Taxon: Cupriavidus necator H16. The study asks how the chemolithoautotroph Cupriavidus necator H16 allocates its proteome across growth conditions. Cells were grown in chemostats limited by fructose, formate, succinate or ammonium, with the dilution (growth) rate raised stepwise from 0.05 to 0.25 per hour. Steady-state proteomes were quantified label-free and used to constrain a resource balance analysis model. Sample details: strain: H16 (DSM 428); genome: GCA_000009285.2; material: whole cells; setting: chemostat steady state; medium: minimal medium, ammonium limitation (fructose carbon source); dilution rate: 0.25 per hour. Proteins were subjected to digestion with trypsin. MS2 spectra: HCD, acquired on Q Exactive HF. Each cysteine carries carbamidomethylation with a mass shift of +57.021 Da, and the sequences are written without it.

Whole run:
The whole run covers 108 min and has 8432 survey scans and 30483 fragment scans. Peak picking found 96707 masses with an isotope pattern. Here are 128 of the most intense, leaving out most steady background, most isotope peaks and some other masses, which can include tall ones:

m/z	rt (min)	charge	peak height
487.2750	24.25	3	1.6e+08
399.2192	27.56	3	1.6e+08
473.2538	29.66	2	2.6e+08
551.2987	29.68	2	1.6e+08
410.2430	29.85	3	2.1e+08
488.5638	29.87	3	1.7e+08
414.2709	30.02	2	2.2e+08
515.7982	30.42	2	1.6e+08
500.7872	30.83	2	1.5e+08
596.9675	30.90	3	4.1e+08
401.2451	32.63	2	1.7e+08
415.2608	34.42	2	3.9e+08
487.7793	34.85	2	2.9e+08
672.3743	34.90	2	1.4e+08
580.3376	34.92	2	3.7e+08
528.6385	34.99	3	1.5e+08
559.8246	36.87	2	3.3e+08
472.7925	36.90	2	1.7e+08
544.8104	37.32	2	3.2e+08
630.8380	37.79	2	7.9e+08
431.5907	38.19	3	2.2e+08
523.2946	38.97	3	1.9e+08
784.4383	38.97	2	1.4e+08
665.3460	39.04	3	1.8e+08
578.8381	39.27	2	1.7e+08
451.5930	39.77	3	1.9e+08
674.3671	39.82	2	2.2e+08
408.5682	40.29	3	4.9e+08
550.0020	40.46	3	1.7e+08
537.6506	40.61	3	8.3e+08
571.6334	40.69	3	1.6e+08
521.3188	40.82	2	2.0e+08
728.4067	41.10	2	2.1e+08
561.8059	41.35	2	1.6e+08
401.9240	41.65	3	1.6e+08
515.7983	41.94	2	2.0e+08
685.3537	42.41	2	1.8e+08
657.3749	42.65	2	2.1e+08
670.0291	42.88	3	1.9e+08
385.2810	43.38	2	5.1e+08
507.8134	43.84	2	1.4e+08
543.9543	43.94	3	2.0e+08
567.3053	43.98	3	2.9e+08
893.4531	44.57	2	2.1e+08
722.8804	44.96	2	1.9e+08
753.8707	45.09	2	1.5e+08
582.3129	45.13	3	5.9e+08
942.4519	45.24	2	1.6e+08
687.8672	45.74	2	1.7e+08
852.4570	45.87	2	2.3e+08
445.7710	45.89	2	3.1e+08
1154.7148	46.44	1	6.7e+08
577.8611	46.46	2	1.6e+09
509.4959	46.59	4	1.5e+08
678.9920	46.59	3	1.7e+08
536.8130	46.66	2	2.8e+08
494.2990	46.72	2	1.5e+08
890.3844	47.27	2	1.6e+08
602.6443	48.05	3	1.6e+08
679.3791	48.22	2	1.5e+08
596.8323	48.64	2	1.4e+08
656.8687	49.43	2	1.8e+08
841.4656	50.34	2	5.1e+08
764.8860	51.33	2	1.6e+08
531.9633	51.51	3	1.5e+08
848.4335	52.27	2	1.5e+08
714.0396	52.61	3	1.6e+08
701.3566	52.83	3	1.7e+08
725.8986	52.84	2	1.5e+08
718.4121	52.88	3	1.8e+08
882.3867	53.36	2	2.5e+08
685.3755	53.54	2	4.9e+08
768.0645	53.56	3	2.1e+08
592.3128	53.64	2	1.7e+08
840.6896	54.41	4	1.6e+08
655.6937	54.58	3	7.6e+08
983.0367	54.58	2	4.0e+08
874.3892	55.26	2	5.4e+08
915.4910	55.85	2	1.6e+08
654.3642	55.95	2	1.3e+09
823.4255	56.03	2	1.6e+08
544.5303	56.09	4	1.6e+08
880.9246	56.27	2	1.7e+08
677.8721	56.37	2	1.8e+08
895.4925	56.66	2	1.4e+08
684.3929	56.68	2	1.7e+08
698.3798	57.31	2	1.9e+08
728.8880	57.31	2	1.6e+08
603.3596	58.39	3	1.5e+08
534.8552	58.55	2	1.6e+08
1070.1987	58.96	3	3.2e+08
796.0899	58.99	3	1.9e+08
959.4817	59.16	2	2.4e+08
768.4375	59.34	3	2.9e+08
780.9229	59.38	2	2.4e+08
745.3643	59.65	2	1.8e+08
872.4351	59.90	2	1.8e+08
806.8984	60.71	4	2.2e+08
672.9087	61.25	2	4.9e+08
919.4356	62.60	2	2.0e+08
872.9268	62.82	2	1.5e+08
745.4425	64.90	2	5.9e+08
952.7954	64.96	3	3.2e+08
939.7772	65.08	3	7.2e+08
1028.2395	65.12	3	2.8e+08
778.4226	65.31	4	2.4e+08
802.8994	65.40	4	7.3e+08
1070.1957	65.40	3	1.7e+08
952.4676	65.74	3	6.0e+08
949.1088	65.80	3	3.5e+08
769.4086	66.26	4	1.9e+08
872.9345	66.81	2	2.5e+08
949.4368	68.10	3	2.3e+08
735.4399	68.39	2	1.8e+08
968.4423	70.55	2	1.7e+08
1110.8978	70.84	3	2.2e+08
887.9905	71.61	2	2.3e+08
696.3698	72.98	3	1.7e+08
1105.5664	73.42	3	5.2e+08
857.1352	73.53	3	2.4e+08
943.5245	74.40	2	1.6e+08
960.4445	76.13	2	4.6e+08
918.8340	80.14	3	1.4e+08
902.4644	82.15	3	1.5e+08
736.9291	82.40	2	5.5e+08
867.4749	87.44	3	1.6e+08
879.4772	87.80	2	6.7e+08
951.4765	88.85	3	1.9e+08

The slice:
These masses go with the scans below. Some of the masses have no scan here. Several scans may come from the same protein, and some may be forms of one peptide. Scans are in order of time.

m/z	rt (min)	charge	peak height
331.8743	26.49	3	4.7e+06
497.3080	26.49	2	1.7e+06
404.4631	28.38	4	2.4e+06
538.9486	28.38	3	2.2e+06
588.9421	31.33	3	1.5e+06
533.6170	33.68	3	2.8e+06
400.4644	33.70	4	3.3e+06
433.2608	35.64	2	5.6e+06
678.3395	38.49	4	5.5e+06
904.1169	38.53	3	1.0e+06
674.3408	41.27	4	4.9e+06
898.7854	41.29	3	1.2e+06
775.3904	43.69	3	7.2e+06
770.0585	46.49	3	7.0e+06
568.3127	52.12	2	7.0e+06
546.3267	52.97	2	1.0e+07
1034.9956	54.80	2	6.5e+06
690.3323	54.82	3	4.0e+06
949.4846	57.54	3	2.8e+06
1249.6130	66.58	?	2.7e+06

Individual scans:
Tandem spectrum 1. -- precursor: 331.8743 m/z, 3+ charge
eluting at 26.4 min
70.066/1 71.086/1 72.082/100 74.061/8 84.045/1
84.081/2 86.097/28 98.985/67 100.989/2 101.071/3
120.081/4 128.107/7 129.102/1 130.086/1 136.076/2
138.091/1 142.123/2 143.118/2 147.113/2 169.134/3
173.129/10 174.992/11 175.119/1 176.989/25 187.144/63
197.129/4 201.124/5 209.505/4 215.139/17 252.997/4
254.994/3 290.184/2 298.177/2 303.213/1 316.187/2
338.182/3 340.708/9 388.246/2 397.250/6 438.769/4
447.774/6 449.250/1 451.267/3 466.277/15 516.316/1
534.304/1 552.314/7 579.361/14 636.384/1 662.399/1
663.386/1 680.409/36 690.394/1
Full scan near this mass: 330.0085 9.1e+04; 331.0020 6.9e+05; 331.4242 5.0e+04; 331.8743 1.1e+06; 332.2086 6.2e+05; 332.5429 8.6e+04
What each peak is: 72.082 = V immonium, 74.061 = y1^2, 84.081 = K-NH3 immonium, 86.097 = L/I immonium, 129.102 = y1-H2O, 130.086 = y1-NH3, 136.076 = Y immonium, 147.113 = y1, 173.129 = a2, 187.144 = int. TL-CO, 197.129 = int. TL-H2O, 201.124 = b2, 215.139 = int. TL, 290.184 = y4^2, 298.177 = int. TLT-H2O, 303.213 = y2, 316.187 = int. TLT, 340.708 = y5^2, 388.246 = y6-H2O^2, 397.250 = y6^2, 438.769 = y7-H2O^2, 447.774 = y7^2, 449.250 = y3-NH3, 466.277 = y3, 534.304 = int. TIYR, 579.361 = y4, 662.399 = y5-H2O, 663.386 = y5-NH3, 680.409 = y5
First choice: VTLTIYRK
How sure: confident

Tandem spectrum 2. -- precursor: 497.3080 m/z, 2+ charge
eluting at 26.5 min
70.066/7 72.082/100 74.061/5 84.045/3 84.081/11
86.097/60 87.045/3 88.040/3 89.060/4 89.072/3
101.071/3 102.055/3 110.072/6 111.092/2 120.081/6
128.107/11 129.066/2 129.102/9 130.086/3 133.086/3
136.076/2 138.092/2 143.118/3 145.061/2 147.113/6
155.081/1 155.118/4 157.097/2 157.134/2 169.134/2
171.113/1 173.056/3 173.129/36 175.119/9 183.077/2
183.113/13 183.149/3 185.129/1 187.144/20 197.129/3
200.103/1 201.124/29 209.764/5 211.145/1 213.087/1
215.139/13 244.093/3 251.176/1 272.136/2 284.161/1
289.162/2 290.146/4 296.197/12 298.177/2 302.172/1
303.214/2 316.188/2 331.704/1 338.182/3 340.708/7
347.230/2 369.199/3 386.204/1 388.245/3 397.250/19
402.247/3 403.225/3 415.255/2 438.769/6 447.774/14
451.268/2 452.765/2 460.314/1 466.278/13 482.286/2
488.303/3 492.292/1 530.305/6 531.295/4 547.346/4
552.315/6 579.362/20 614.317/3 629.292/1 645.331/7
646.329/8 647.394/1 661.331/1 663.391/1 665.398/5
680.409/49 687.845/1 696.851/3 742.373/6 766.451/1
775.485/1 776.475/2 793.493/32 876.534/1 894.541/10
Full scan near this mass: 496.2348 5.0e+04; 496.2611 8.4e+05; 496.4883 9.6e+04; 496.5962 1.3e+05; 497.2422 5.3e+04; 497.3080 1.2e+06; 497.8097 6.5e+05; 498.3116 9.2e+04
The same neutral mass as scan 1, at another charge and at about the same time. Shared peaks include that scan's y1, y2, y3, y4, y5, y5^2, y6^2 and y7^2.
What each peak is: 72.082 = V immonium, 74.061 = T immonium, 84.081 = K-NH3 immonium, 86.097 = L/I immonium, 129.102 = y1-H2O, 130.086 = y1-NH3, 136.076 = Y immonium, 147.113 = y1, 173.129 = a2, 183.113 = b2-H2O, 187.144 = int. TL-CO, 197.129 = int. TL-H2O, 201.124 = b2, 215.139 = int. TL, 296.197 = b3-H2O, 298.177 = int. TLT-H2O, 303.214 = y2, 316.188 = int. TLT, 331.704 = y5-H2O^2, 340.708 = y5^2, 388.245 = y6-H2O^2, 397.250 = y6^2, 415.255 = b4, 438.769 = y7-H2O^2, 447.774 = y7^2, 466.278 = y3, 488.303 = precursor-H2O^2, 579.362 = y4, 680.409 = y5, 775.485 = y6-H2O, 776.475 = y6-NH3, 793.493 = y6, 876.534 = y7-H2O, 894.541 = y7
First choice: VTLTIYRK
How sure: confident
Probably co-isolated: KQEIDAGVDGALNR (3+), giving 175.119 = y1, 289.162 = y2, 386.204 = b3, 402.247 = y3, 530.305 = y5, 614.317 = b5, 645.331 = y6, 742.373 = b7

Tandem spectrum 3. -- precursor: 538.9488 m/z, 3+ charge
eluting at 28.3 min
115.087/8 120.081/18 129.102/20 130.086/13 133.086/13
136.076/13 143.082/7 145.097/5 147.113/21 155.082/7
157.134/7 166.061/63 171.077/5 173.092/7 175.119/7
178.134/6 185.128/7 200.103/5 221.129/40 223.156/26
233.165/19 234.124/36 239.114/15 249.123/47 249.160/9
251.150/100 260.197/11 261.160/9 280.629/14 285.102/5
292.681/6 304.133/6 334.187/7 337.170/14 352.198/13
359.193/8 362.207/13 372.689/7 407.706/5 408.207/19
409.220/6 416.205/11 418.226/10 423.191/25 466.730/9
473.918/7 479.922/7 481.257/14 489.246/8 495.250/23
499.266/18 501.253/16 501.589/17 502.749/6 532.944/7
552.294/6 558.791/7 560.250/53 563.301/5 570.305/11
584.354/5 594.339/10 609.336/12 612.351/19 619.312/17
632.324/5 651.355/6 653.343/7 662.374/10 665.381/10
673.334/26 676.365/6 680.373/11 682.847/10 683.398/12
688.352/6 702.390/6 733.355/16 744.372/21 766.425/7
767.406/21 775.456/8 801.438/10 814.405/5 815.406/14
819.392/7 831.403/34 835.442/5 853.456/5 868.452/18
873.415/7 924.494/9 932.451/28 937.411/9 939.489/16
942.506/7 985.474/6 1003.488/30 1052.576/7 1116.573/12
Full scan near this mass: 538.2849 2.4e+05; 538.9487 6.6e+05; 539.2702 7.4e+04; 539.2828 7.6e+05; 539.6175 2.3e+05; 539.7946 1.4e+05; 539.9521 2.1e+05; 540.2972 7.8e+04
What each peak is: 120.081 = F immonium, 129.102 = y1-H2O, 130.086 = y1-NH3, 145.097 = int. AT-CO, 147.113 = y1, 155.082 = int. AT-H2O, 157.134 = int. IA-CO, 173.092 = int. AT, 185.128 = int. IA, 221.129 = int. TF-CO, 223.156 = a2, 233.165 = int. FI-CO, 239.114 = int. HT, 249.123 = int. TF, 251.150 = b2, 261.160 = int. FI, 280.629 = y4^2, 285.102 = int. HM[Oxidation], 334.187 = b3-H2O, 337.170 = y5^2, 352.198 = b3, 359.193 = y3-CH4SO, 362.207 = int. TFI, 372.689 = y6^2, 409.220 = int. SALH, 416.205 = y7^2, 423.191 = y3, 466.730 = y8^2, 481.257 = b4-H2O, 499.266 = b4, 501.253 = y13^3, 501.589 = y13^3 13C, 532.944 = precursor-H2O^3, 558.791 = y10^2, 560.250 = y4, 584.354 = a5, 594.339 = b5-H2O, 609.336 = y5-CH4SO, 612.351 = b5, 632.324 = y11^2, 665.381 = b6-H2O, 673.334 = y5, 680.373 = y6-CH4SO, 682.847 = y12^2, 744.372 = y6, 766.425 = b7-H2O, 767.406 = y7-CH4SO, 831.403 = y7, 853.456 = b8-H2O, 868.452 = y8-CH4SO, 924.494 = b9-H2O, 932.451 = y8, 939.489 = y9-CH4SO, 942.506 = b9, 985.474 = y9-H2O, 1003.488 = y9, 1052.576 = y10-CH4SO, 1116.573 = y10
First choice: IHTFIATSALHM[Oxidation]EK
How sure: confident

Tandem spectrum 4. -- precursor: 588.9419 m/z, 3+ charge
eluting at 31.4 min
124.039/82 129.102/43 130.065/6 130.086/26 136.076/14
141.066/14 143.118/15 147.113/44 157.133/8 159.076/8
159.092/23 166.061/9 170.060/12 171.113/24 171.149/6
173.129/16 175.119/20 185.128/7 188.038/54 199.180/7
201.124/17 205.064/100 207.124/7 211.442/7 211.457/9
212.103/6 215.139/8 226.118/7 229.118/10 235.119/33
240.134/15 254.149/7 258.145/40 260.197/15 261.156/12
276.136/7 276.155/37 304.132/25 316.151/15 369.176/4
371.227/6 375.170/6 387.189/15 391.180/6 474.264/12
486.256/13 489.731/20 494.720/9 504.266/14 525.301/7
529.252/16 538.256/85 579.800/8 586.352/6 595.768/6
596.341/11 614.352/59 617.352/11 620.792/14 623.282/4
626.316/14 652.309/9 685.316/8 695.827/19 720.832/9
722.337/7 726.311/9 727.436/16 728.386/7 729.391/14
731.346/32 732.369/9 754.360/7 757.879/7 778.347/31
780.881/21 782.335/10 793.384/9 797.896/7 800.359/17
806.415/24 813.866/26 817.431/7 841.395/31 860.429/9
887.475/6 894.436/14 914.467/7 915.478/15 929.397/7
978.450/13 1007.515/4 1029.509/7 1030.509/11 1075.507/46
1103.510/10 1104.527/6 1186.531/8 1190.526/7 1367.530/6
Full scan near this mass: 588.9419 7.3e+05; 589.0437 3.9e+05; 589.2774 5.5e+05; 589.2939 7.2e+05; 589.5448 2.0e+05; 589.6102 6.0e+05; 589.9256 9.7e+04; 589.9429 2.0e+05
What each peak is: 129.102 = y1-H2O, 130.086 = y1-NH3, 136.076 = Y immonium, 141.066 = b2-CH4SO, 147.113 = y1, 205.064 = b2, 240.134 = b3-CH4SO, 258.145 = y2-H2O, 276.136 = a3, 276.155 = y2, 304.132 = b3, 316.151 = int. SLD, 369.176 = y6-NH3^2, 371.227 = int. VASL, 375.170 = b4, 387.189 = int. ASLD, 391.180 = y3, 486.256 = y4-H2O, 489.731 = y8^2, 504.266 = y4, 529.252 = y9-H2O^2, 538.256 = y9^2, 595.768 = y10^2, 626.316 = b7-CH4SO, 652.309 = y11^2, 695.827 = y12^2, 722.337 = y13-H2O^2, 731.346 = y13^2, 754.360 = y6, 780.881 = y14^2, 841.395 = y7, 860.429 = b9-CH4SO, 978.450 = y8, 1075.507 = y9, 1190.526 = y10
First choice: GM[Oxidation]VASLDPHSSYLDEK
How sure: confident

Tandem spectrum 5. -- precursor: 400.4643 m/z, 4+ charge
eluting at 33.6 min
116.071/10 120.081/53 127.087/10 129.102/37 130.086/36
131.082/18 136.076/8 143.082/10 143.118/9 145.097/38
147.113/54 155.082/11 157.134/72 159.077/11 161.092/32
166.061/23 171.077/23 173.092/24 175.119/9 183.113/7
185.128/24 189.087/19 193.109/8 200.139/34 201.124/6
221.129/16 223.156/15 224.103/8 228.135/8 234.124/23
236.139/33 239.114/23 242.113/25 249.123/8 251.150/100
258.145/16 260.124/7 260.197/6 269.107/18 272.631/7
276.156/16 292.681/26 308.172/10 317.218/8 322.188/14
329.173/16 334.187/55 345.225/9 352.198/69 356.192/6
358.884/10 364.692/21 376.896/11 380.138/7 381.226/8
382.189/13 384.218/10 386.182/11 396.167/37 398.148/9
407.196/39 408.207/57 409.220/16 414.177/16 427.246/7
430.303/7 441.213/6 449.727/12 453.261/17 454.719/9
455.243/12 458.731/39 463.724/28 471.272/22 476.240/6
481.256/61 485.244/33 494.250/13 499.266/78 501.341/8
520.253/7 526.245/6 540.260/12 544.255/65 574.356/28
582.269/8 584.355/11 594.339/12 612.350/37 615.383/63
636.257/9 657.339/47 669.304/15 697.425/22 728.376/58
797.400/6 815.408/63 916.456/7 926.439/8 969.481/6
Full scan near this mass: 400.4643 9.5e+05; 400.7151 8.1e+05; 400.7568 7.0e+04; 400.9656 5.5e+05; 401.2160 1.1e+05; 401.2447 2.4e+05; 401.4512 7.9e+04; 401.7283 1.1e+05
Relative to scan 3, this peptide measures about 16.00 Da lighter. The peaks in common include scan 3's b2, b3, b4, b5 and y1. Moved by the same mass, divided by the ion's charge: that scan's y3 to 407.196, y4 to 544.255, y4^2 to 272.631, y5 to 657.339, y5^2 to 329.173.
What each peak is: 120.081 = F immonium, 129.102 = y1-H2O, 130.086 = y1-NH3, 131.082 = int. SA-CO, 145.097 = int. AT-CO, 147.113 = y1, 155.082 = int. AT-H2O, 157.134 = int. IA-CO, 159.077 = int. SA, 161.092 = int. TS-CO, 171.077 = int. TS-H2O, 173.092 = int. AT, 185.128 = int. IA, 189.087 = int. TS, 221.129 = int. TF-CO, 223.156 = a2, 239.114 = int. HT, 242.113 = int. ATS-H2O, 249.123 = int. TF, 251.150 = b2, 258.145 = y2-H2O, 260.124 = int. ATS, 269.107 = int. HM, 272.631 = y4^2, 276.156 = y2, 322.188 = int. ALH, 329.173 = y5^2, 334.187 = b3-H2O, 352.198 = b3, 364.692 = y6^2, 380.138 = int. HME-H2O, 382.189 = int. LHM, 386.182 = int. HTF, 398.148 = int. HME, 407.196 = y3, 408.207 = y7^2, 409.220 = int. SALH, 449.727 = y8-H2O^2, 458.731 = y8^2, 471.272 = a4, 481.256 = b4-H2O, 485.244 = y9-H2O^2, 494.250 = y9^2, 499.266 = b4, 526.245 = y4-H2O, 544.255 = y4, 584.355 = a5, 594.339 = b5-H2O, 612.350 = b5, 657.339 = y5, 728.376 = y6, 797.400 = y7-H2O, 815.408 = y7, 916.456 = y8, 969.481 = y9-H2O
First choice: IHTFIATSALHMEK
How sure: confident

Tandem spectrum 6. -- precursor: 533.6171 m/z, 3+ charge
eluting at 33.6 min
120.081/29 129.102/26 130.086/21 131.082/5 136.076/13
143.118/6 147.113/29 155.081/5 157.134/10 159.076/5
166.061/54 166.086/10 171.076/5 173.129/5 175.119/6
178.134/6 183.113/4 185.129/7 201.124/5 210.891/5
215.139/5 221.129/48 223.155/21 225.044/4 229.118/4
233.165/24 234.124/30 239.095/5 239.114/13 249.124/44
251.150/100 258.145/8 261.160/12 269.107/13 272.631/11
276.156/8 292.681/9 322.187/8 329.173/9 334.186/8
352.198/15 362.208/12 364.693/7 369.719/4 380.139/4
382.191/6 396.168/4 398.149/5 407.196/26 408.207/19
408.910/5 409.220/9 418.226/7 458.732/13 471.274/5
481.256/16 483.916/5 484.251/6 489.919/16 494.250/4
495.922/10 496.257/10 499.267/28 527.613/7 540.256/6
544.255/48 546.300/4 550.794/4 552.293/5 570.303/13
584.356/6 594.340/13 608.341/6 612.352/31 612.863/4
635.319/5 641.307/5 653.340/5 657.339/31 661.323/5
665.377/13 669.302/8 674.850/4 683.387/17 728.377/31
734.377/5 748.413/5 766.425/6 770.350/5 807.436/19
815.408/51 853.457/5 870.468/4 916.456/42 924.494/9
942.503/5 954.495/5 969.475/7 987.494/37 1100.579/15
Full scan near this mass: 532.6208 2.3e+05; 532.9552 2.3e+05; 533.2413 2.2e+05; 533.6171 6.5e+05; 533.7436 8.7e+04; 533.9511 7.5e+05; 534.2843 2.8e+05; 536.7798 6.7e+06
Same neutral mass as scan 5, in a different charge state and at about the same time. Recurring here: that scan's y5^2, y6, y6^2, y7, y7^2, y8, y8^2 and y9^2.
What each peak is: 120.081 = F immonium, 129.102 = y1-H2O, 130.086 = y1-NH3, 131.082 = int. SA-CO, 147.113 = y1, 157.134 = int. IA-CO, 159.076 = int. SA, 185.129 = int. IA, 221.129 = int. TF-CO, 223.155 = a2, 233.165 = int. FI-CO, 239.114 = int. HT, 249.124 = int. TF, 251.150 = b2, 258.145 = y2-H2O, 261.160 = int. FI, 269.107 = int. HM, 272.631 = y4^2, 276.156 = y2, 322.187 = int. ALH, 329.173 = y5^2, 334.186 = b3-H2O, 352.198 = b3, 362.208 = int. TFI, 364.693 = y6^2, 380.139 = int. HME-H2O, 382.191 = int. LHM, 398.149 = int. HME, 407.196 = y3, 408.207 = y7^2, 409.220 = int. SALH, 458.732 = y8^2, 471.274 = a4, 481.256 = b4-H2O, 494.250 = y9^2, 495.922 = y13^3, 496.257 = y13^3 13C, 499.267 = b4, 527.613 = precursor-H2O^3, 544.255 = y4, 550.794 = y10^2, 584.356 = a5, 594.340 = b5-H2O, 612.352 = b5, 653.340 = b12-H2O^2, 657.339 = y5, 665.377 = b6-H2O, 674.850 = y12^2, 683.387 = b6, 728.377 = y6, 734.377 = y13-H2O^2, 766.425 = b7-H2O, 815.408 = y7, 853.457 = b8-H2O, 916.456 = y8, 924.494 = b9-H2O, 942.503 = b9, 969.475 = y9-H2O, 987.494 = y9, 1100.579 = y10
First choice: IHTFIATSALHMEK
How sure: confident

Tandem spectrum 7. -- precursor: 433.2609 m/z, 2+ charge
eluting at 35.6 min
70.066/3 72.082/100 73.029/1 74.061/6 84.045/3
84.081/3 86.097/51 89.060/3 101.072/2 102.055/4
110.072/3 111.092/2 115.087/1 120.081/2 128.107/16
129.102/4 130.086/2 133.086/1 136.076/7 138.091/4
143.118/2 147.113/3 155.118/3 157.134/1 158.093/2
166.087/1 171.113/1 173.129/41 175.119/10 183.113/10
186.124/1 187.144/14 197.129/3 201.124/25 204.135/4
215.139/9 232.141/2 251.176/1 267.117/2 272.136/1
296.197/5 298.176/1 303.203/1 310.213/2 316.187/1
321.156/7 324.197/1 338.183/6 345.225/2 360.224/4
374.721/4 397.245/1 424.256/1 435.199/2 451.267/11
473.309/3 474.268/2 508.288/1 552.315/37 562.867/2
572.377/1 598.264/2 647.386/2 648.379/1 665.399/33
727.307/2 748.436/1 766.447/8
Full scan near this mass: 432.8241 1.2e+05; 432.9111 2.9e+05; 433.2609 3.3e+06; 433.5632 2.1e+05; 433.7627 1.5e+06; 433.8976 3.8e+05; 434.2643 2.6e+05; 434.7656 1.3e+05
Relative to scan 1, this peptide measures about 128.09 Da lighter. Recurring here: scan 1's b2. Moved by the same mass: that scan's y2 to 175.119 (y1 here), y3 to 338.183 (y2 here), y4 to 451.267 (y3 here), y5 to 552.315 (y4 here).
What each peak is: 72.082 = V immonium, 74.061 = T immonium, 86.097 = L/I immonium, 136.076 = Y immonium, 158.093 = y1-NH3, 173.129 = a2, 175.119 = y1, 183.113 = b2-H2O, 187.144 = int. TL-CO, 197.129 = int. TL-H2O, 201.124 = b2, 215.139 = int. TL, 296.197 = b3-H2O, 298.176 = int. TLT-H2O, 316.187 = int. TLT, 321.156 = y2-NH3, 324.197 = y5-H2O^2, 338.183 = y2, 374.721 = y6-H2O^2, 397.245 = b4-H2O, 424.256 = precursor-H2O^2, 451.267 = y3, 552.315 = y4, 647.386 = y5-H2O, 665.399 = y5, 748.436 = y6-H2O, 766.447 = y6
First choice: VTLTIYR
How sure: confident

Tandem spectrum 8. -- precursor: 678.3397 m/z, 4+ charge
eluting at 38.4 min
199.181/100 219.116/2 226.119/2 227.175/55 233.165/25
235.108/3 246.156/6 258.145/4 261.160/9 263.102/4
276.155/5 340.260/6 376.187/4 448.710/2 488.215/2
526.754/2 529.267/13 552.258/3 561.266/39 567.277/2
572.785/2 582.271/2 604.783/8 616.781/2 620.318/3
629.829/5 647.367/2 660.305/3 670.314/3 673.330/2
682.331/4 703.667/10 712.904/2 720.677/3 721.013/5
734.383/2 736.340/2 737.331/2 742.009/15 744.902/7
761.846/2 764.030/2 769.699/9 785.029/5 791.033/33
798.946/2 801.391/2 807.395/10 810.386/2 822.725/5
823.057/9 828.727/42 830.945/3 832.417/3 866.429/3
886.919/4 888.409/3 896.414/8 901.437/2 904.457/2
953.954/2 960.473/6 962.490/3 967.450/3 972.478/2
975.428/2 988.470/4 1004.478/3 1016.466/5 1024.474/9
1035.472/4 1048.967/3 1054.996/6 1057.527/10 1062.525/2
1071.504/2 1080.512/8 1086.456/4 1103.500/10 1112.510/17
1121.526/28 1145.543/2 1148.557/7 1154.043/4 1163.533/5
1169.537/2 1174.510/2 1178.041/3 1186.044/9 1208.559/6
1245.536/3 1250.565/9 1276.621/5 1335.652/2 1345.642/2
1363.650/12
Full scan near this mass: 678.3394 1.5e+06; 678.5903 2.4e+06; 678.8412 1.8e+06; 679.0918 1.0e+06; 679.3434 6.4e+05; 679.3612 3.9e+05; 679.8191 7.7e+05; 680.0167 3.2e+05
What each peak is: 199.181 = a2, 226.119 = int. PGA, 227.175 = b2, 233.165 = int. IF-CO, 235.108 = int. FD-CO, 258.145 = y2-H2O, 261.160 = int. IF, 263.102 = int. FD, 276.155 = y2, 340.260 = b3, 376.187 = int. IFD, 448.710 = y7^2, 529.267 = y10-CH4SO^2, 552.258 = y10-H2O^2, 561.266 = y10^2, 572.785 = y11-CH4SO^2, 604.783 = y11^2, 660.305 = y12-NH3^2, 703.667 = y19^3, 742.009 = y20^3, 761.846 = y14^2, 791.033 = y21^3, 828.727 = y22^3, 832.417 = y7-CH4SO, 866.429 = y23^3, 888.409 = y16-H2O^2, 896.414 = y7, 953.954 = y17^2, 960.473 = y9-CH4SO, 967.450 = y8, 972.478 = y18-CH4SO^2, 1004.478 = y18^2, 1024.474 = y9, 1054.996 = y19^2, 1057.527 = y10-CH4SO, 1080.512 = y20-CH4SO^2, 1112.510 = y20^2, 1121.526 = y10, 1154.043 = y21-CH4SO^2, 1186.044 = y21^2, 1208.559 = y11
First choice: LIIFDTTLRDGEQSPGASM[Oxidation]TREEK
How sure: confident

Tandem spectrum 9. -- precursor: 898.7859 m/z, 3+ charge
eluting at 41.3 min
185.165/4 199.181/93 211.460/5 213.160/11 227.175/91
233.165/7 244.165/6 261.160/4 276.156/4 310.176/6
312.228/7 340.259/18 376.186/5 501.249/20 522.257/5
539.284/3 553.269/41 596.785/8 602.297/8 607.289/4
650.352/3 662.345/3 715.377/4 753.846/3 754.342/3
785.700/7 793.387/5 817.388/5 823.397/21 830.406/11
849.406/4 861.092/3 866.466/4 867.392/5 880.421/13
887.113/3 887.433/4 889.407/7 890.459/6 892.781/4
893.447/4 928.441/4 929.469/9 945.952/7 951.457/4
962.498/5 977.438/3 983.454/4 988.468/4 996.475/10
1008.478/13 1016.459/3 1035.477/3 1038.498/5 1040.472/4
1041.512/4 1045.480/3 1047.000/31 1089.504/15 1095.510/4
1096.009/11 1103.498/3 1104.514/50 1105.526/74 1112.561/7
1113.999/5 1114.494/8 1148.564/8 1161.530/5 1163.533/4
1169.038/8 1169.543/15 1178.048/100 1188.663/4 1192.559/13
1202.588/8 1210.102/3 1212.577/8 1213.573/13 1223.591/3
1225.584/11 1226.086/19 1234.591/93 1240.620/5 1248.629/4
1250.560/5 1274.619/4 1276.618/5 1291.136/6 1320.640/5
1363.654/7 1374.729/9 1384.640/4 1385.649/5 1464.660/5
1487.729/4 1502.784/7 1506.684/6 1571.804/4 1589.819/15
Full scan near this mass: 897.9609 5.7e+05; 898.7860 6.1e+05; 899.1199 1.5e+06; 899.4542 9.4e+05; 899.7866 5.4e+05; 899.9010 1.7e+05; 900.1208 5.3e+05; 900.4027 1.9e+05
Compared with scan 8, the neutral mass is about 15.99 Da lighter. Recurring here: that scan's b2, b3 and y2. Moved by the same mass, divided by the ion's charge: scan 8's y7 to 880.421, y8 to 951.457, y9 to 1008.478, y10 to 1105.526, y10^2 to 553.269.
What each peak is: 199.181 = a2, 227.175 = b2, 233.165 = int. IF-CO, 261.160 = int. IF, 276.156 = y2, 340.259 = b3, 376.186 = int. IFD, 553.269 = y10^2, 596.785 = y11^2, 662.345 = y5, 753.846 = y14^2, 754.342 = y14^2 13C, 785.700 = y21^3, 793.387 = y6, 823.397 = y22^3, 861.092 = y23^3, 880.421 = y7, 889.407 = y16^2, 892.781 = precursor-H2O^3, 945.952 = y17^2, 951.457 = y8, 996.475 = y18^2, 1008.478 = y9, 1047.000 = y19^2, 1095.510 = y20-H2O^2, 1096.009 = y20-NH3^2, 1104.514 = y20^2, 1105.526 = y10, 1169.038 = y21-H2O^2, 1169.543 = y21-NH3^2, 1178.048 = y21^2, 1188.663 = b10, 1192.559 = y11, 1210.102 = b22^2, 1225.584 = y22-H2O^2, 1226.086 = y22-NH3^2, 1234.591 = y22^2, 1274.619 = b23^2, 1291.136 = y23^2, 1374.729 = b12, 1502.784 = b13, 1506.684 = y14, 1571.804 = b14-H2O, 1589.819 = b14
First choice: LIIFDTTLRDGEQSPGASMTREEK
How sure: confident
Probably co-isolated: ESLNLQALYDKPDYK (2+), giving 310.176 = y2, 522.257 = y4, 650.352 = y5, 928.441 = y7, 1112.561 = y9, 1240.620 = y10, 1487.729 = b13

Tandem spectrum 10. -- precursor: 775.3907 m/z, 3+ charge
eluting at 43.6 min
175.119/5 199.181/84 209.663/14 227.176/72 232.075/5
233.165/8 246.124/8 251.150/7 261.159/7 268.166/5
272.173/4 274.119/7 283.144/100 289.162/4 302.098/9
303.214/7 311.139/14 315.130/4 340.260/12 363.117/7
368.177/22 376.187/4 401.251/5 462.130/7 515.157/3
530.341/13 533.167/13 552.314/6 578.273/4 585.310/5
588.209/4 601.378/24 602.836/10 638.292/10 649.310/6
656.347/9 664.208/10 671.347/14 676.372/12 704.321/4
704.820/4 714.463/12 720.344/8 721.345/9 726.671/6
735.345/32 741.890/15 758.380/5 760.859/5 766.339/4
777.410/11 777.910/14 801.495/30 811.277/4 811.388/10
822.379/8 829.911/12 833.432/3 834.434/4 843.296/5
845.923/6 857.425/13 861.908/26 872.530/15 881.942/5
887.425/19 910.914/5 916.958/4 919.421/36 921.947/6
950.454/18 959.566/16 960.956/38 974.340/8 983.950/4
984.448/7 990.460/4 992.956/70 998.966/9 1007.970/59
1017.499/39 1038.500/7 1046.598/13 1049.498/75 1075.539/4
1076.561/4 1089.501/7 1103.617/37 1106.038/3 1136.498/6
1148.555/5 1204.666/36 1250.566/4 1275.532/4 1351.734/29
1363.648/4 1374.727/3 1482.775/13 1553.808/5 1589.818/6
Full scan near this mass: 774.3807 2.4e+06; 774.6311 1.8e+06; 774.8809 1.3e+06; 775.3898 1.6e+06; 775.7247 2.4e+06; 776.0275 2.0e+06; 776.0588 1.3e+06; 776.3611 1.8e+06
Relative to scan 8, this peptide measures about 386.18 Da lighter. Shared peaks include scan 8's b2 and b3. Moved by the same mass, divided by the ion's charge: that scan's y9 to 638.292 (y6 here), y10 to 735.345 (y7 here), y10^2 to 368.177 (y7^2 here), y11 to 822.379 (y8 here), y17^2 to 760.859 (y14^2 here).
What each peak is: 175.119 = y1, 199.181 = a2, 227.176 = b2, 302.098 = int. DGE, 311.139 = y6-NH3^2, 315.130 = int. GEQ, 340.260 = b3, 368.177 = y7^2, 376.187 = int. IFD, 638.292 = y6, 671.347 = y7-CH4SO, 704.321 = y13^2, 704.820 = y13^2 13C, 735.345 = y7, 758.380 = y8-CH4SO, 760.859 = y14^2, 811.388 = y15^2, 822.379 = y8, 829.911 = y16-CH4SO^2, 861.908 = y16^2, 887.425 = y17-CH4SO^2, 910.914 = y17-NH3^2, 919.421 = y17^2, 960.956 = y18-CH4SO^2, 983.950 = y18-H2O^2, 984.448 = y18-NH3^2, 992.956 = y18^2, 1017.499 = y19-CH4SO^2, 1049.498 = y19^2, 1106.038 = y20^2, 1136.498 = y11, 1374.727 = b12, 1589.818 = b14
First choice: LIIFDTTLRDGEQSPGASM[Oxidation]TR
How sure: confident
Probably co-isolated: LHDAGYAVVVTHSPGNAAAQDWLAAM[Oxidation]AAGGR (4+), giving 251.150 = b2, 289.162 = y3, 578.273 = y6, 649.310 = y7, 720.344 = y8, 833.432 = y9

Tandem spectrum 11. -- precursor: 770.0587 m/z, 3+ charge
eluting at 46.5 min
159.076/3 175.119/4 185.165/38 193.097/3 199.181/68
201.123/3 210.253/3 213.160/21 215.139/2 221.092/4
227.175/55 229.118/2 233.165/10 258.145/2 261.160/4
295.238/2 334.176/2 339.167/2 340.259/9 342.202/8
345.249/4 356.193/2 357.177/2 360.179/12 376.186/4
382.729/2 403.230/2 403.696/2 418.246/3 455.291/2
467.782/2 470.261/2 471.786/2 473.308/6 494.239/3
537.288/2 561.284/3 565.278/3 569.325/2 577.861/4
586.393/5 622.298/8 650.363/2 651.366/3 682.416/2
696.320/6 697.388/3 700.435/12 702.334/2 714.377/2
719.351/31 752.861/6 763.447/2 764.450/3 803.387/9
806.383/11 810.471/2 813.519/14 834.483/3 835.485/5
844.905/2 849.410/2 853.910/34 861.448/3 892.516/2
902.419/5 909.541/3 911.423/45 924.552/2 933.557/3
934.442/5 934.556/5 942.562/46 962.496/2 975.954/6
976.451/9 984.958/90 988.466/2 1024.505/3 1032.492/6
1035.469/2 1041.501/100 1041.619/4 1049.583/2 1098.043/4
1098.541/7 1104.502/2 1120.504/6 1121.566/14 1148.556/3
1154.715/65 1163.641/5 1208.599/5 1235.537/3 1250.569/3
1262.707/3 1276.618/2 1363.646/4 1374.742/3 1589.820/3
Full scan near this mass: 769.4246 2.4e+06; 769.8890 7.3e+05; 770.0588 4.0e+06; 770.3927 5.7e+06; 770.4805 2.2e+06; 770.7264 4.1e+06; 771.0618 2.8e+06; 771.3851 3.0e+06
Compared with scan 10, this peptide measures about 16.00 Da lighter. Shared peaks include that scan's b2, b3, b14 and y1. Shifted by that mass, divided by the ion's charge: that scan's y6 to 622.298, y7 to 719.351, y7^2 to 360.179, y8 to 806.383, y11 to 1120.504.
What each peak is: 159.076 = int. AS, 175.119 = y1, 199.181 = a2, 215.139 = int. TL, 227.175 = b2, 233.165 = int. IF-CO, 261.160 = int. IF, 340.259 = b3, 360.179 = y7^2, 376.186 = int. IFD, 403.696 = y8^2, 494.239 = y4, 565.278 = y5, 622.298 = y6, 696.320 = y13^2, 719.351 = y7, 752.861 = y14^2, 803.387 = y15^2, 806.383 = y8, 844.905 = y16-H2O^2, 853.910 = y16^2, 902.419 = y17-H2O^2, 911.423 = y17^2, 934.442 = y9, 975.954 = y18-H2O^2, 976.451 = y18-NH3^2, 984.958 = y18^2, 1032.492 = y19-H2O^2, 1041.501 = y19^2, 1098.043 = y20^2, 1098.541 = y20^2 13C, 1120.504 = y11, 1235.537 = y12, 1589.820 = b14
First choice: LIIFDTTLRDGEQSPGASMTR
How sure: confident
Probably co-isolated: HITGQILAVDGGVSAV (2+), giving 650.363 = b6, 763.447 = b7, 834.483 = b8, 933.557 = b9

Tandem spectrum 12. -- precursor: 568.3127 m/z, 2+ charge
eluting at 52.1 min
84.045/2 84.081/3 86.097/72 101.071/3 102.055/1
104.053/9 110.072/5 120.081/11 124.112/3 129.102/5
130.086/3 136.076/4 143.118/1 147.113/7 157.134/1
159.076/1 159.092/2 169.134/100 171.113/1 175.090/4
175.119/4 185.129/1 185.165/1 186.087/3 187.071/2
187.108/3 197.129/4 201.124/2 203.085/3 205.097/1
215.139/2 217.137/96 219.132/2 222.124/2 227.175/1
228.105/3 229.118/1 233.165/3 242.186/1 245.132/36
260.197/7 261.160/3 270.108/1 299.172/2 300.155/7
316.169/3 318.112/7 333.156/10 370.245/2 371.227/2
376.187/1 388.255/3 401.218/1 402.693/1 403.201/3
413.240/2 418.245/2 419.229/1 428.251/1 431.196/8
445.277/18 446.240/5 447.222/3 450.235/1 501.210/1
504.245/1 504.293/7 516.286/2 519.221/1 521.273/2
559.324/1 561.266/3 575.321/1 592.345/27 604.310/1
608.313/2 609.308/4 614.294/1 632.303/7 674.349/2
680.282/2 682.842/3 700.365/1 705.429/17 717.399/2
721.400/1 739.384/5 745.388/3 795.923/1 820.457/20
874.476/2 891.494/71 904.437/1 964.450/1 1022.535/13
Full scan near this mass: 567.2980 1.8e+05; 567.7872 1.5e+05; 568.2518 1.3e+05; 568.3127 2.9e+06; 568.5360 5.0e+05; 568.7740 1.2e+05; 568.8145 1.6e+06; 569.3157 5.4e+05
What each peak is: 84.045 = Q-NH3 immonium, 84.081 = K-NH3 immonium, 86.097 = L/I immonium, 101.071 = Q immonium, 104.053 = M immonium, 120.081 = F immonium, 129.102 = y1-H2O, 130.086 = y1-NH3, 147.113 = y1, 159.076 = int. AD-CO, 175.090 = int. MA-CO, 186.087 = int. GQ, 187.071 = int. AD, 201.124 = int. DI-CO, 203.085 = int. MA, 205.097 = int. FG, 217.137 = a2, 229.118 = int. DI, 233.165 = int. IF-CO, 242.186 = y2-H2O, 245.132 = b2, 260.197 = y2, 261.160 = int. IF, 299.172 = int. GQI, 300.155 = int. ADI, 316.169 = b3, 318.112 = int. MAD, 333.156 = int. FGQ, 370.245 = y3-H2O, 371.227 = y3-NH3, 376.187 = int. DIF, 388.255 = y3, 403.201 = a4, 428.251 = y4-NH3, 431.196 = b4, 445.277 = y4, 446.240 = int. IFGQ, 447.222 = int. ADIF, 575.321 = y5-NH3, 592.345 = y5, 705.429 = y6, 820.457 = y7, 891.494 = y8, 1022.535 = y9
First choice: LMADIFGQIK
How sure: confident

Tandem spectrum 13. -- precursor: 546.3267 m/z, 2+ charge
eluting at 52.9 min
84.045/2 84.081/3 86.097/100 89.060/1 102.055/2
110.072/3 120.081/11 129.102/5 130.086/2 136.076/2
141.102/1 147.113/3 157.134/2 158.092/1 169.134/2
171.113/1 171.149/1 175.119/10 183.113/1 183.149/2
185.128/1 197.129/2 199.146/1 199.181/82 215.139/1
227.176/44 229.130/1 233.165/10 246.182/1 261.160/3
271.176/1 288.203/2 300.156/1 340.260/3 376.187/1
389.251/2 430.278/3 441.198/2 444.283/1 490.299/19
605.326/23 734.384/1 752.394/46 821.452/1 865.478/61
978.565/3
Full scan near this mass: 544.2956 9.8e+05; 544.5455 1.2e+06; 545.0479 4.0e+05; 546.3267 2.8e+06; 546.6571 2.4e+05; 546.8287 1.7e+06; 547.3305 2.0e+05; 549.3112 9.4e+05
Against scan 11, the neutral mass is about 1216.52 Da lighter. Shared peaks include that scan's b2, b3 and y1.
What each peak is: 86.097 = L/I immonium, 120.081 = F immonium, 158.092 = y1-NH3, 175.119 = y1, 197.129 = int. TL-H2O, 199.181 = a2, 215.139 = int. TL, 227.176 = b2, 233.165 = int. IF-CO, 261.160 = int. IF, 271.176 = y2-NH3, 288.203 = y2, 340.260 = b3, 376.187 = int. IFD, 389.251 = y3, 490.299 = y4, 605.326 = y5, 734.384 = y6-H2O, 752.394 = y6, 865.478 = y7, 978.565 = y8
First choice: LIIFDTTLR
How sure: confident

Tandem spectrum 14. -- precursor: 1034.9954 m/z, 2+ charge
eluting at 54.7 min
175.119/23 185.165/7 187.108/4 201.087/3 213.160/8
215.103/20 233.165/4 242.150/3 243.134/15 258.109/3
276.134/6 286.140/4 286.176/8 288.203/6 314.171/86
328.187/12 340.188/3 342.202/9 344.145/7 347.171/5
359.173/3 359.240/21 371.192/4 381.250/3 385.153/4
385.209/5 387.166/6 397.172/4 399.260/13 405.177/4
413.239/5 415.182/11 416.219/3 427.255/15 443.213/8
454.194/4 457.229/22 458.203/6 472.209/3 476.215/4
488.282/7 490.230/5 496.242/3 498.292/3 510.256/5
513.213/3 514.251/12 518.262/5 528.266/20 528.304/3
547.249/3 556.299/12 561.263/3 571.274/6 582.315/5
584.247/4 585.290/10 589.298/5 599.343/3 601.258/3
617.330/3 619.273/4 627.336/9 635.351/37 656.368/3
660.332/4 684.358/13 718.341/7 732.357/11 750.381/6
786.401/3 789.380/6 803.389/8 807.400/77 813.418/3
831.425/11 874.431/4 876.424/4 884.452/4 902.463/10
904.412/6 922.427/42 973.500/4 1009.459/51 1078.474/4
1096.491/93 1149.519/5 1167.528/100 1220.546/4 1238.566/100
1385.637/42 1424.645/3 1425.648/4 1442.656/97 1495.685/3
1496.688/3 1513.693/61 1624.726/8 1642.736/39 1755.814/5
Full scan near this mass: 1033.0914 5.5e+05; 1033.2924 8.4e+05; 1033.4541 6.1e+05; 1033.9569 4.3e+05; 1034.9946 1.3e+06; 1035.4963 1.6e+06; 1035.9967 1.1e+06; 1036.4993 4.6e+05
What each peak is: 175.119 = y1, 185.165 = int. VI-CO, 187.108 = a2, 201.087 = int. EA, 213.160 = int. VI, 215.103 = b2, 243.134 = int. IE, 258.109 = int. EAG, 276.134 = int. AGF, 286.176 = a3, 288.203 = y2, 314.171 = b3, 328.187 = int. DVI, 342.202 = int. VIE, 347.171 = int. AGFA, 359.240 = y3, 371.192 = int. IEAG, 399.260 = a4, 405.177 = int. EAGF, 413.239 = int. VIEA, 427.255 = b4, 457.229 = int. DVIE, 488.282 = y4, 528.304 = a5, 556.299 = b5, 599.343 = a6, 627.336 = b6, 635.351 = y5, 684.358 = b7, 750.381 = y6, 807.400 = y7, 813.418 = b8-H2O, 831.425 = b8, 884.452 = b9-H2O, 902.463 = b9, 904.412 = y8-H2O, 922.427 = y8, 973.500 = b10, 1009.459 = y9, 1078.474 = y10-H2O, 1096.491 = y10, 1149.519 = y11-H2O, 1167.528 = y11, 1220.546 = y12-H2O, 1238.566 = y12, 1385.637 = y13, 1424.645 = y14-H2O, 1425.648 = y14-H2O 13C, 1442.656 = y14, 1495.685 = y15-H2O, 1496.688 = y15-H2O 13C, 1513.693 = y15, 1624.726 = y16-H2O, 1642.736 = y16, 1755.814 = y17
First choice: VDVIEAGFAASSN[Deamidated]GDFEAIR
How sure: confident

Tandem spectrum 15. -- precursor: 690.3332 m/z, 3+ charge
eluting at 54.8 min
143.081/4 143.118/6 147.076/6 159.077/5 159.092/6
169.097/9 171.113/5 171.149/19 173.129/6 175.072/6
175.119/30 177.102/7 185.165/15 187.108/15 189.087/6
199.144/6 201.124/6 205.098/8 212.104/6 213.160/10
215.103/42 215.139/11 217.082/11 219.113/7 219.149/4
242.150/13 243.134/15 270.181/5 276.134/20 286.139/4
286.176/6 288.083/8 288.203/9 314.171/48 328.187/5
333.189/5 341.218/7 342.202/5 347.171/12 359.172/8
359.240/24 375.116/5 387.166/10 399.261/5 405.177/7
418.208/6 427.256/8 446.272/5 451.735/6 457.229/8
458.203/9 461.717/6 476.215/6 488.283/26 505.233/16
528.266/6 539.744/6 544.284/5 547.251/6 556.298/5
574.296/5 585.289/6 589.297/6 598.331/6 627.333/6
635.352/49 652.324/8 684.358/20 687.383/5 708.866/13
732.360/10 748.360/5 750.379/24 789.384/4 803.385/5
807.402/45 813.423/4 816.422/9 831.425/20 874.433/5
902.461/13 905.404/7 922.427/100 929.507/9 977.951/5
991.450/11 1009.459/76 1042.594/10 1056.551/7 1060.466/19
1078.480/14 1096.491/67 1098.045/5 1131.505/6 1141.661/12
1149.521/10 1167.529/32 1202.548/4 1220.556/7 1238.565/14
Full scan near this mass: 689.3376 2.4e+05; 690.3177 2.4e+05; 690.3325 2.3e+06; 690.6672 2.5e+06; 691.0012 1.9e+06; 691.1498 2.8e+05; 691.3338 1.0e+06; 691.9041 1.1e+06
Same neutral mass as scan 14, at another charge and at about the same time. Recurring here: scan 14's y5, y6, y7, y8, y9, y10, y11 and y12.
What each peak is: 143.081 = int. AA, 147.076 = int. SS-CO, 159.077 = int. AS, 175.072 = int. SS, 175.119 = y1, 177.102 = int. GF-CO, 185.165 = int. VI-CO, 187.108 = a2, 205.098 = int. GF, 213.160 = int. VI, 215.103 = b2, 215.139 = int. IE-CO, 219.113 = int. FA, 243.134 = int. IE, 276.134 = int. AGF, 286.176 = a3, 288.083 = int. N[Deamidated]GD, 288.203 = y2, 314.171 = b3, 328.187 = int. DVI, 342.202 = int. VIE, 347.171 = int. AGFA, 359.240 = y3, 375.116 = int. SN[Deamidated]GD, 399.261 = a4, 405.177 = int. EAGF, 427.256 = b4, 457.229 = int. DVIE, 461.717 = y8^2, 488.283 = y4, 505.233 = y9^2, 539.744 = y10-H2O^2, 556.298 = b5, 627.333 = b6, 635.352 = y5, 684.358 = b7, 750.379 = y6, 789.384 = y7-H2O, 807.402 = y7, 813.423 = b8-H2O, 831.425 = b8, 902.461 = b9, 905.404 = y8-NH3, 922.427 = y8, 991.450 = y9-H2O, 1009.459 = y9, 1078.480 = y10-H2O, 1096.491 = y10, 1149.521 = y11-H2O, 1167.529 = y11, 1220.556 = y12-H2O, 1238.565 = y12
First choice: VDVIEAGFAASSN[Deamidated]GDFEAIR
How sure: confident

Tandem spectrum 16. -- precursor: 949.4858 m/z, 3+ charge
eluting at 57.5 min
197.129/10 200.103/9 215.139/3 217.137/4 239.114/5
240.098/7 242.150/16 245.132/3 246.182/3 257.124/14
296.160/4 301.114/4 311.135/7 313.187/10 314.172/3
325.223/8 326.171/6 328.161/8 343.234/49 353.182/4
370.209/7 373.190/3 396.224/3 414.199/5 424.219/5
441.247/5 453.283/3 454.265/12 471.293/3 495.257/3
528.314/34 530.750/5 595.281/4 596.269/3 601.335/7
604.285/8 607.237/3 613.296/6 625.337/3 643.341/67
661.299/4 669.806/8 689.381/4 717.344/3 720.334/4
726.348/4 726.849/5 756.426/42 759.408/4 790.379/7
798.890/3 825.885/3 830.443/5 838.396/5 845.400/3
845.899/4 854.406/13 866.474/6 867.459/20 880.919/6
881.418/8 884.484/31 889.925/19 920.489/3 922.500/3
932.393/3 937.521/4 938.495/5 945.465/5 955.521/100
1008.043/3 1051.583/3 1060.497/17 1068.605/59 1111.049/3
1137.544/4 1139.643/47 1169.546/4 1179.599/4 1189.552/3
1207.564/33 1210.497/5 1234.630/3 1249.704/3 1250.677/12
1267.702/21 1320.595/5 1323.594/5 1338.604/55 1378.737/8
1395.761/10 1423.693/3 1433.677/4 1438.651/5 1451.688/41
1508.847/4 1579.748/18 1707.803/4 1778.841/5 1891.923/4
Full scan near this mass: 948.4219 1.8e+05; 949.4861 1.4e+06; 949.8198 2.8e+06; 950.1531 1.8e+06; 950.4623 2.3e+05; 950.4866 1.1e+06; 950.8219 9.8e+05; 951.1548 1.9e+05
What each peak is: 197.129 = int. PV, 200.103 = int. QA, 217.137 = int. ML-CO, 242.150 = int. LQ, 245.132 = int. ML, 246.182 = y2, 257.124 = int. QQ, 301.114 = int. N[Deamidated]GQ, 313.187 = int. QAI, 325.223 = b3, 326.171 = int. PVE, 328.161 = int. QQA, 343.234 = y3, 370.209 = int. LQQ, 373.190 = int. MLQ, 414.199 = int. QLN[Deamidated]G, 441.247 = int. LQQA, 453.283 = y4-H2O, 454.265 = b4, 471.293 = y4, 528.314 = y5, 530.750 = b10^2, 595.281 = b11-H2O^2, 601.335 = b5, 604.285 = b11^2, 643.341 = y6, 661.299 = b12-NH3^2, 669.806 = b12^2, 717.344 = b13-H2O^2, 726.348 = b13^2, 726.849 = b13^2 13C, 756.426 = y7, 759.408 = b7, 790.379 = b14^2, 830.443 = b8, 845.400 = b15-H2O^2, 845.899 = b15-NH3^2, 854.406 = b15^2, 867.459 = y8-NH3, 880.919 = b16-H2O^2, 881.418 = b16-NH3^2, 884.484 = y8, 889.925 = b16^2, 938.495 = y9-NH3, 945.465 = b9, 955.521 = y9, 1051.583 = y10-NH3, 1060.497 = b10, 1068.605 = y10, 1139.643 = y11, 1189.552 = b11-H2O, 1207.564 = b11, 1250.677 = y12-NH3, 1267.702 = y12, 1320.595 = b12-H2O, 1338.604 = b12, 1378.737 = y13-NH3, 1395.761 = y13, 1423.693 = a13, 1433.677 = b13-H2O, 1451.688 = b13, 1508.847 = y14, 1579.748 = b14, 1707.803 = b15, 1778.841 = b16, 1891.923 = b17
First choice: KPVEFGTADDFMLQQAIAQLN[Deamidated]GQPVK
How sure: confident

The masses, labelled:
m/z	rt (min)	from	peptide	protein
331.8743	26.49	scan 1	VTLTIYRK	ctp
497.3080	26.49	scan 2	VTLTIYRK	ctp
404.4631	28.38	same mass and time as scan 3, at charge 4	IHTFIATSALHM[Oxidation]EK	leuA
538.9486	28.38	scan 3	IHTFIATSALHM[Oxidation]EK	leuA
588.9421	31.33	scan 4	GM[Oxidation]VASLDPHSSYLDEK	ctp
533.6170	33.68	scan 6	IHTFIATSALHMEK	leuA
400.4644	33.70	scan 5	IHTFIATSALHMEK	leuA
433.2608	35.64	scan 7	VTLTIYR	ctp
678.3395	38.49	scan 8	LIIFDTTLRDGEQSPGASM[Oxidation]TREEK	leuA
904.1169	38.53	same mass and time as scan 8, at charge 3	LIIFDTTLRDGEQSPGASM[Oxidation]TREEK	leuA
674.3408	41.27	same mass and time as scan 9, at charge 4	LIIFDTTLRDGEQSPGASMTREEK	leuA
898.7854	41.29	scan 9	LIIFDTTLRDGEQSPGASMTREEK	leuA
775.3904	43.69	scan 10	LIIFDTTLRDGEQSPGASM[Oxidation]TR	leuA
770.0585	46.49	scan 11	LIIFDTTLRDGEQSPGASMTR	leuA
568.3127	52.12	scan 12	LMADIFGQIK	ctp
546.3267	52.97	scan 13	LIIFDTTLR	leuA
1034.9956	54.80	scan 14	VDVIEAGFAASSN[Deamidated]GDFEAIR	leuA
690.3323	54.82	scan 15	VDVIEAGFAASSN[Deamidated]GDFEAIR	leuA
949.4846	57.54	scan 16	KPVEFGTADDFMLQQAIAQLN[Deamidated]GQPVK	ctp
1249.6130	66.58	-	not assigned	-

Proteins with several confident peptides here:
- Scans 1, 2, 4, 7, 12 and 16: 5 peptides of C-terminal processing peptidase-3, periplasmic (ctp, Q0KET9). These scans cover residues 43-52, 71-86, 163-170 and 447-472 of its 535 residues.
- Scans 3, 5, 6, 8, 9, 10, 11, 13, 14 and 15: 5 peptides of 2-isopropylmalate synthase (leuA, Q0KCT8). These scans cover residues 5-28, 40-59 and 96-109 of its 513 residues.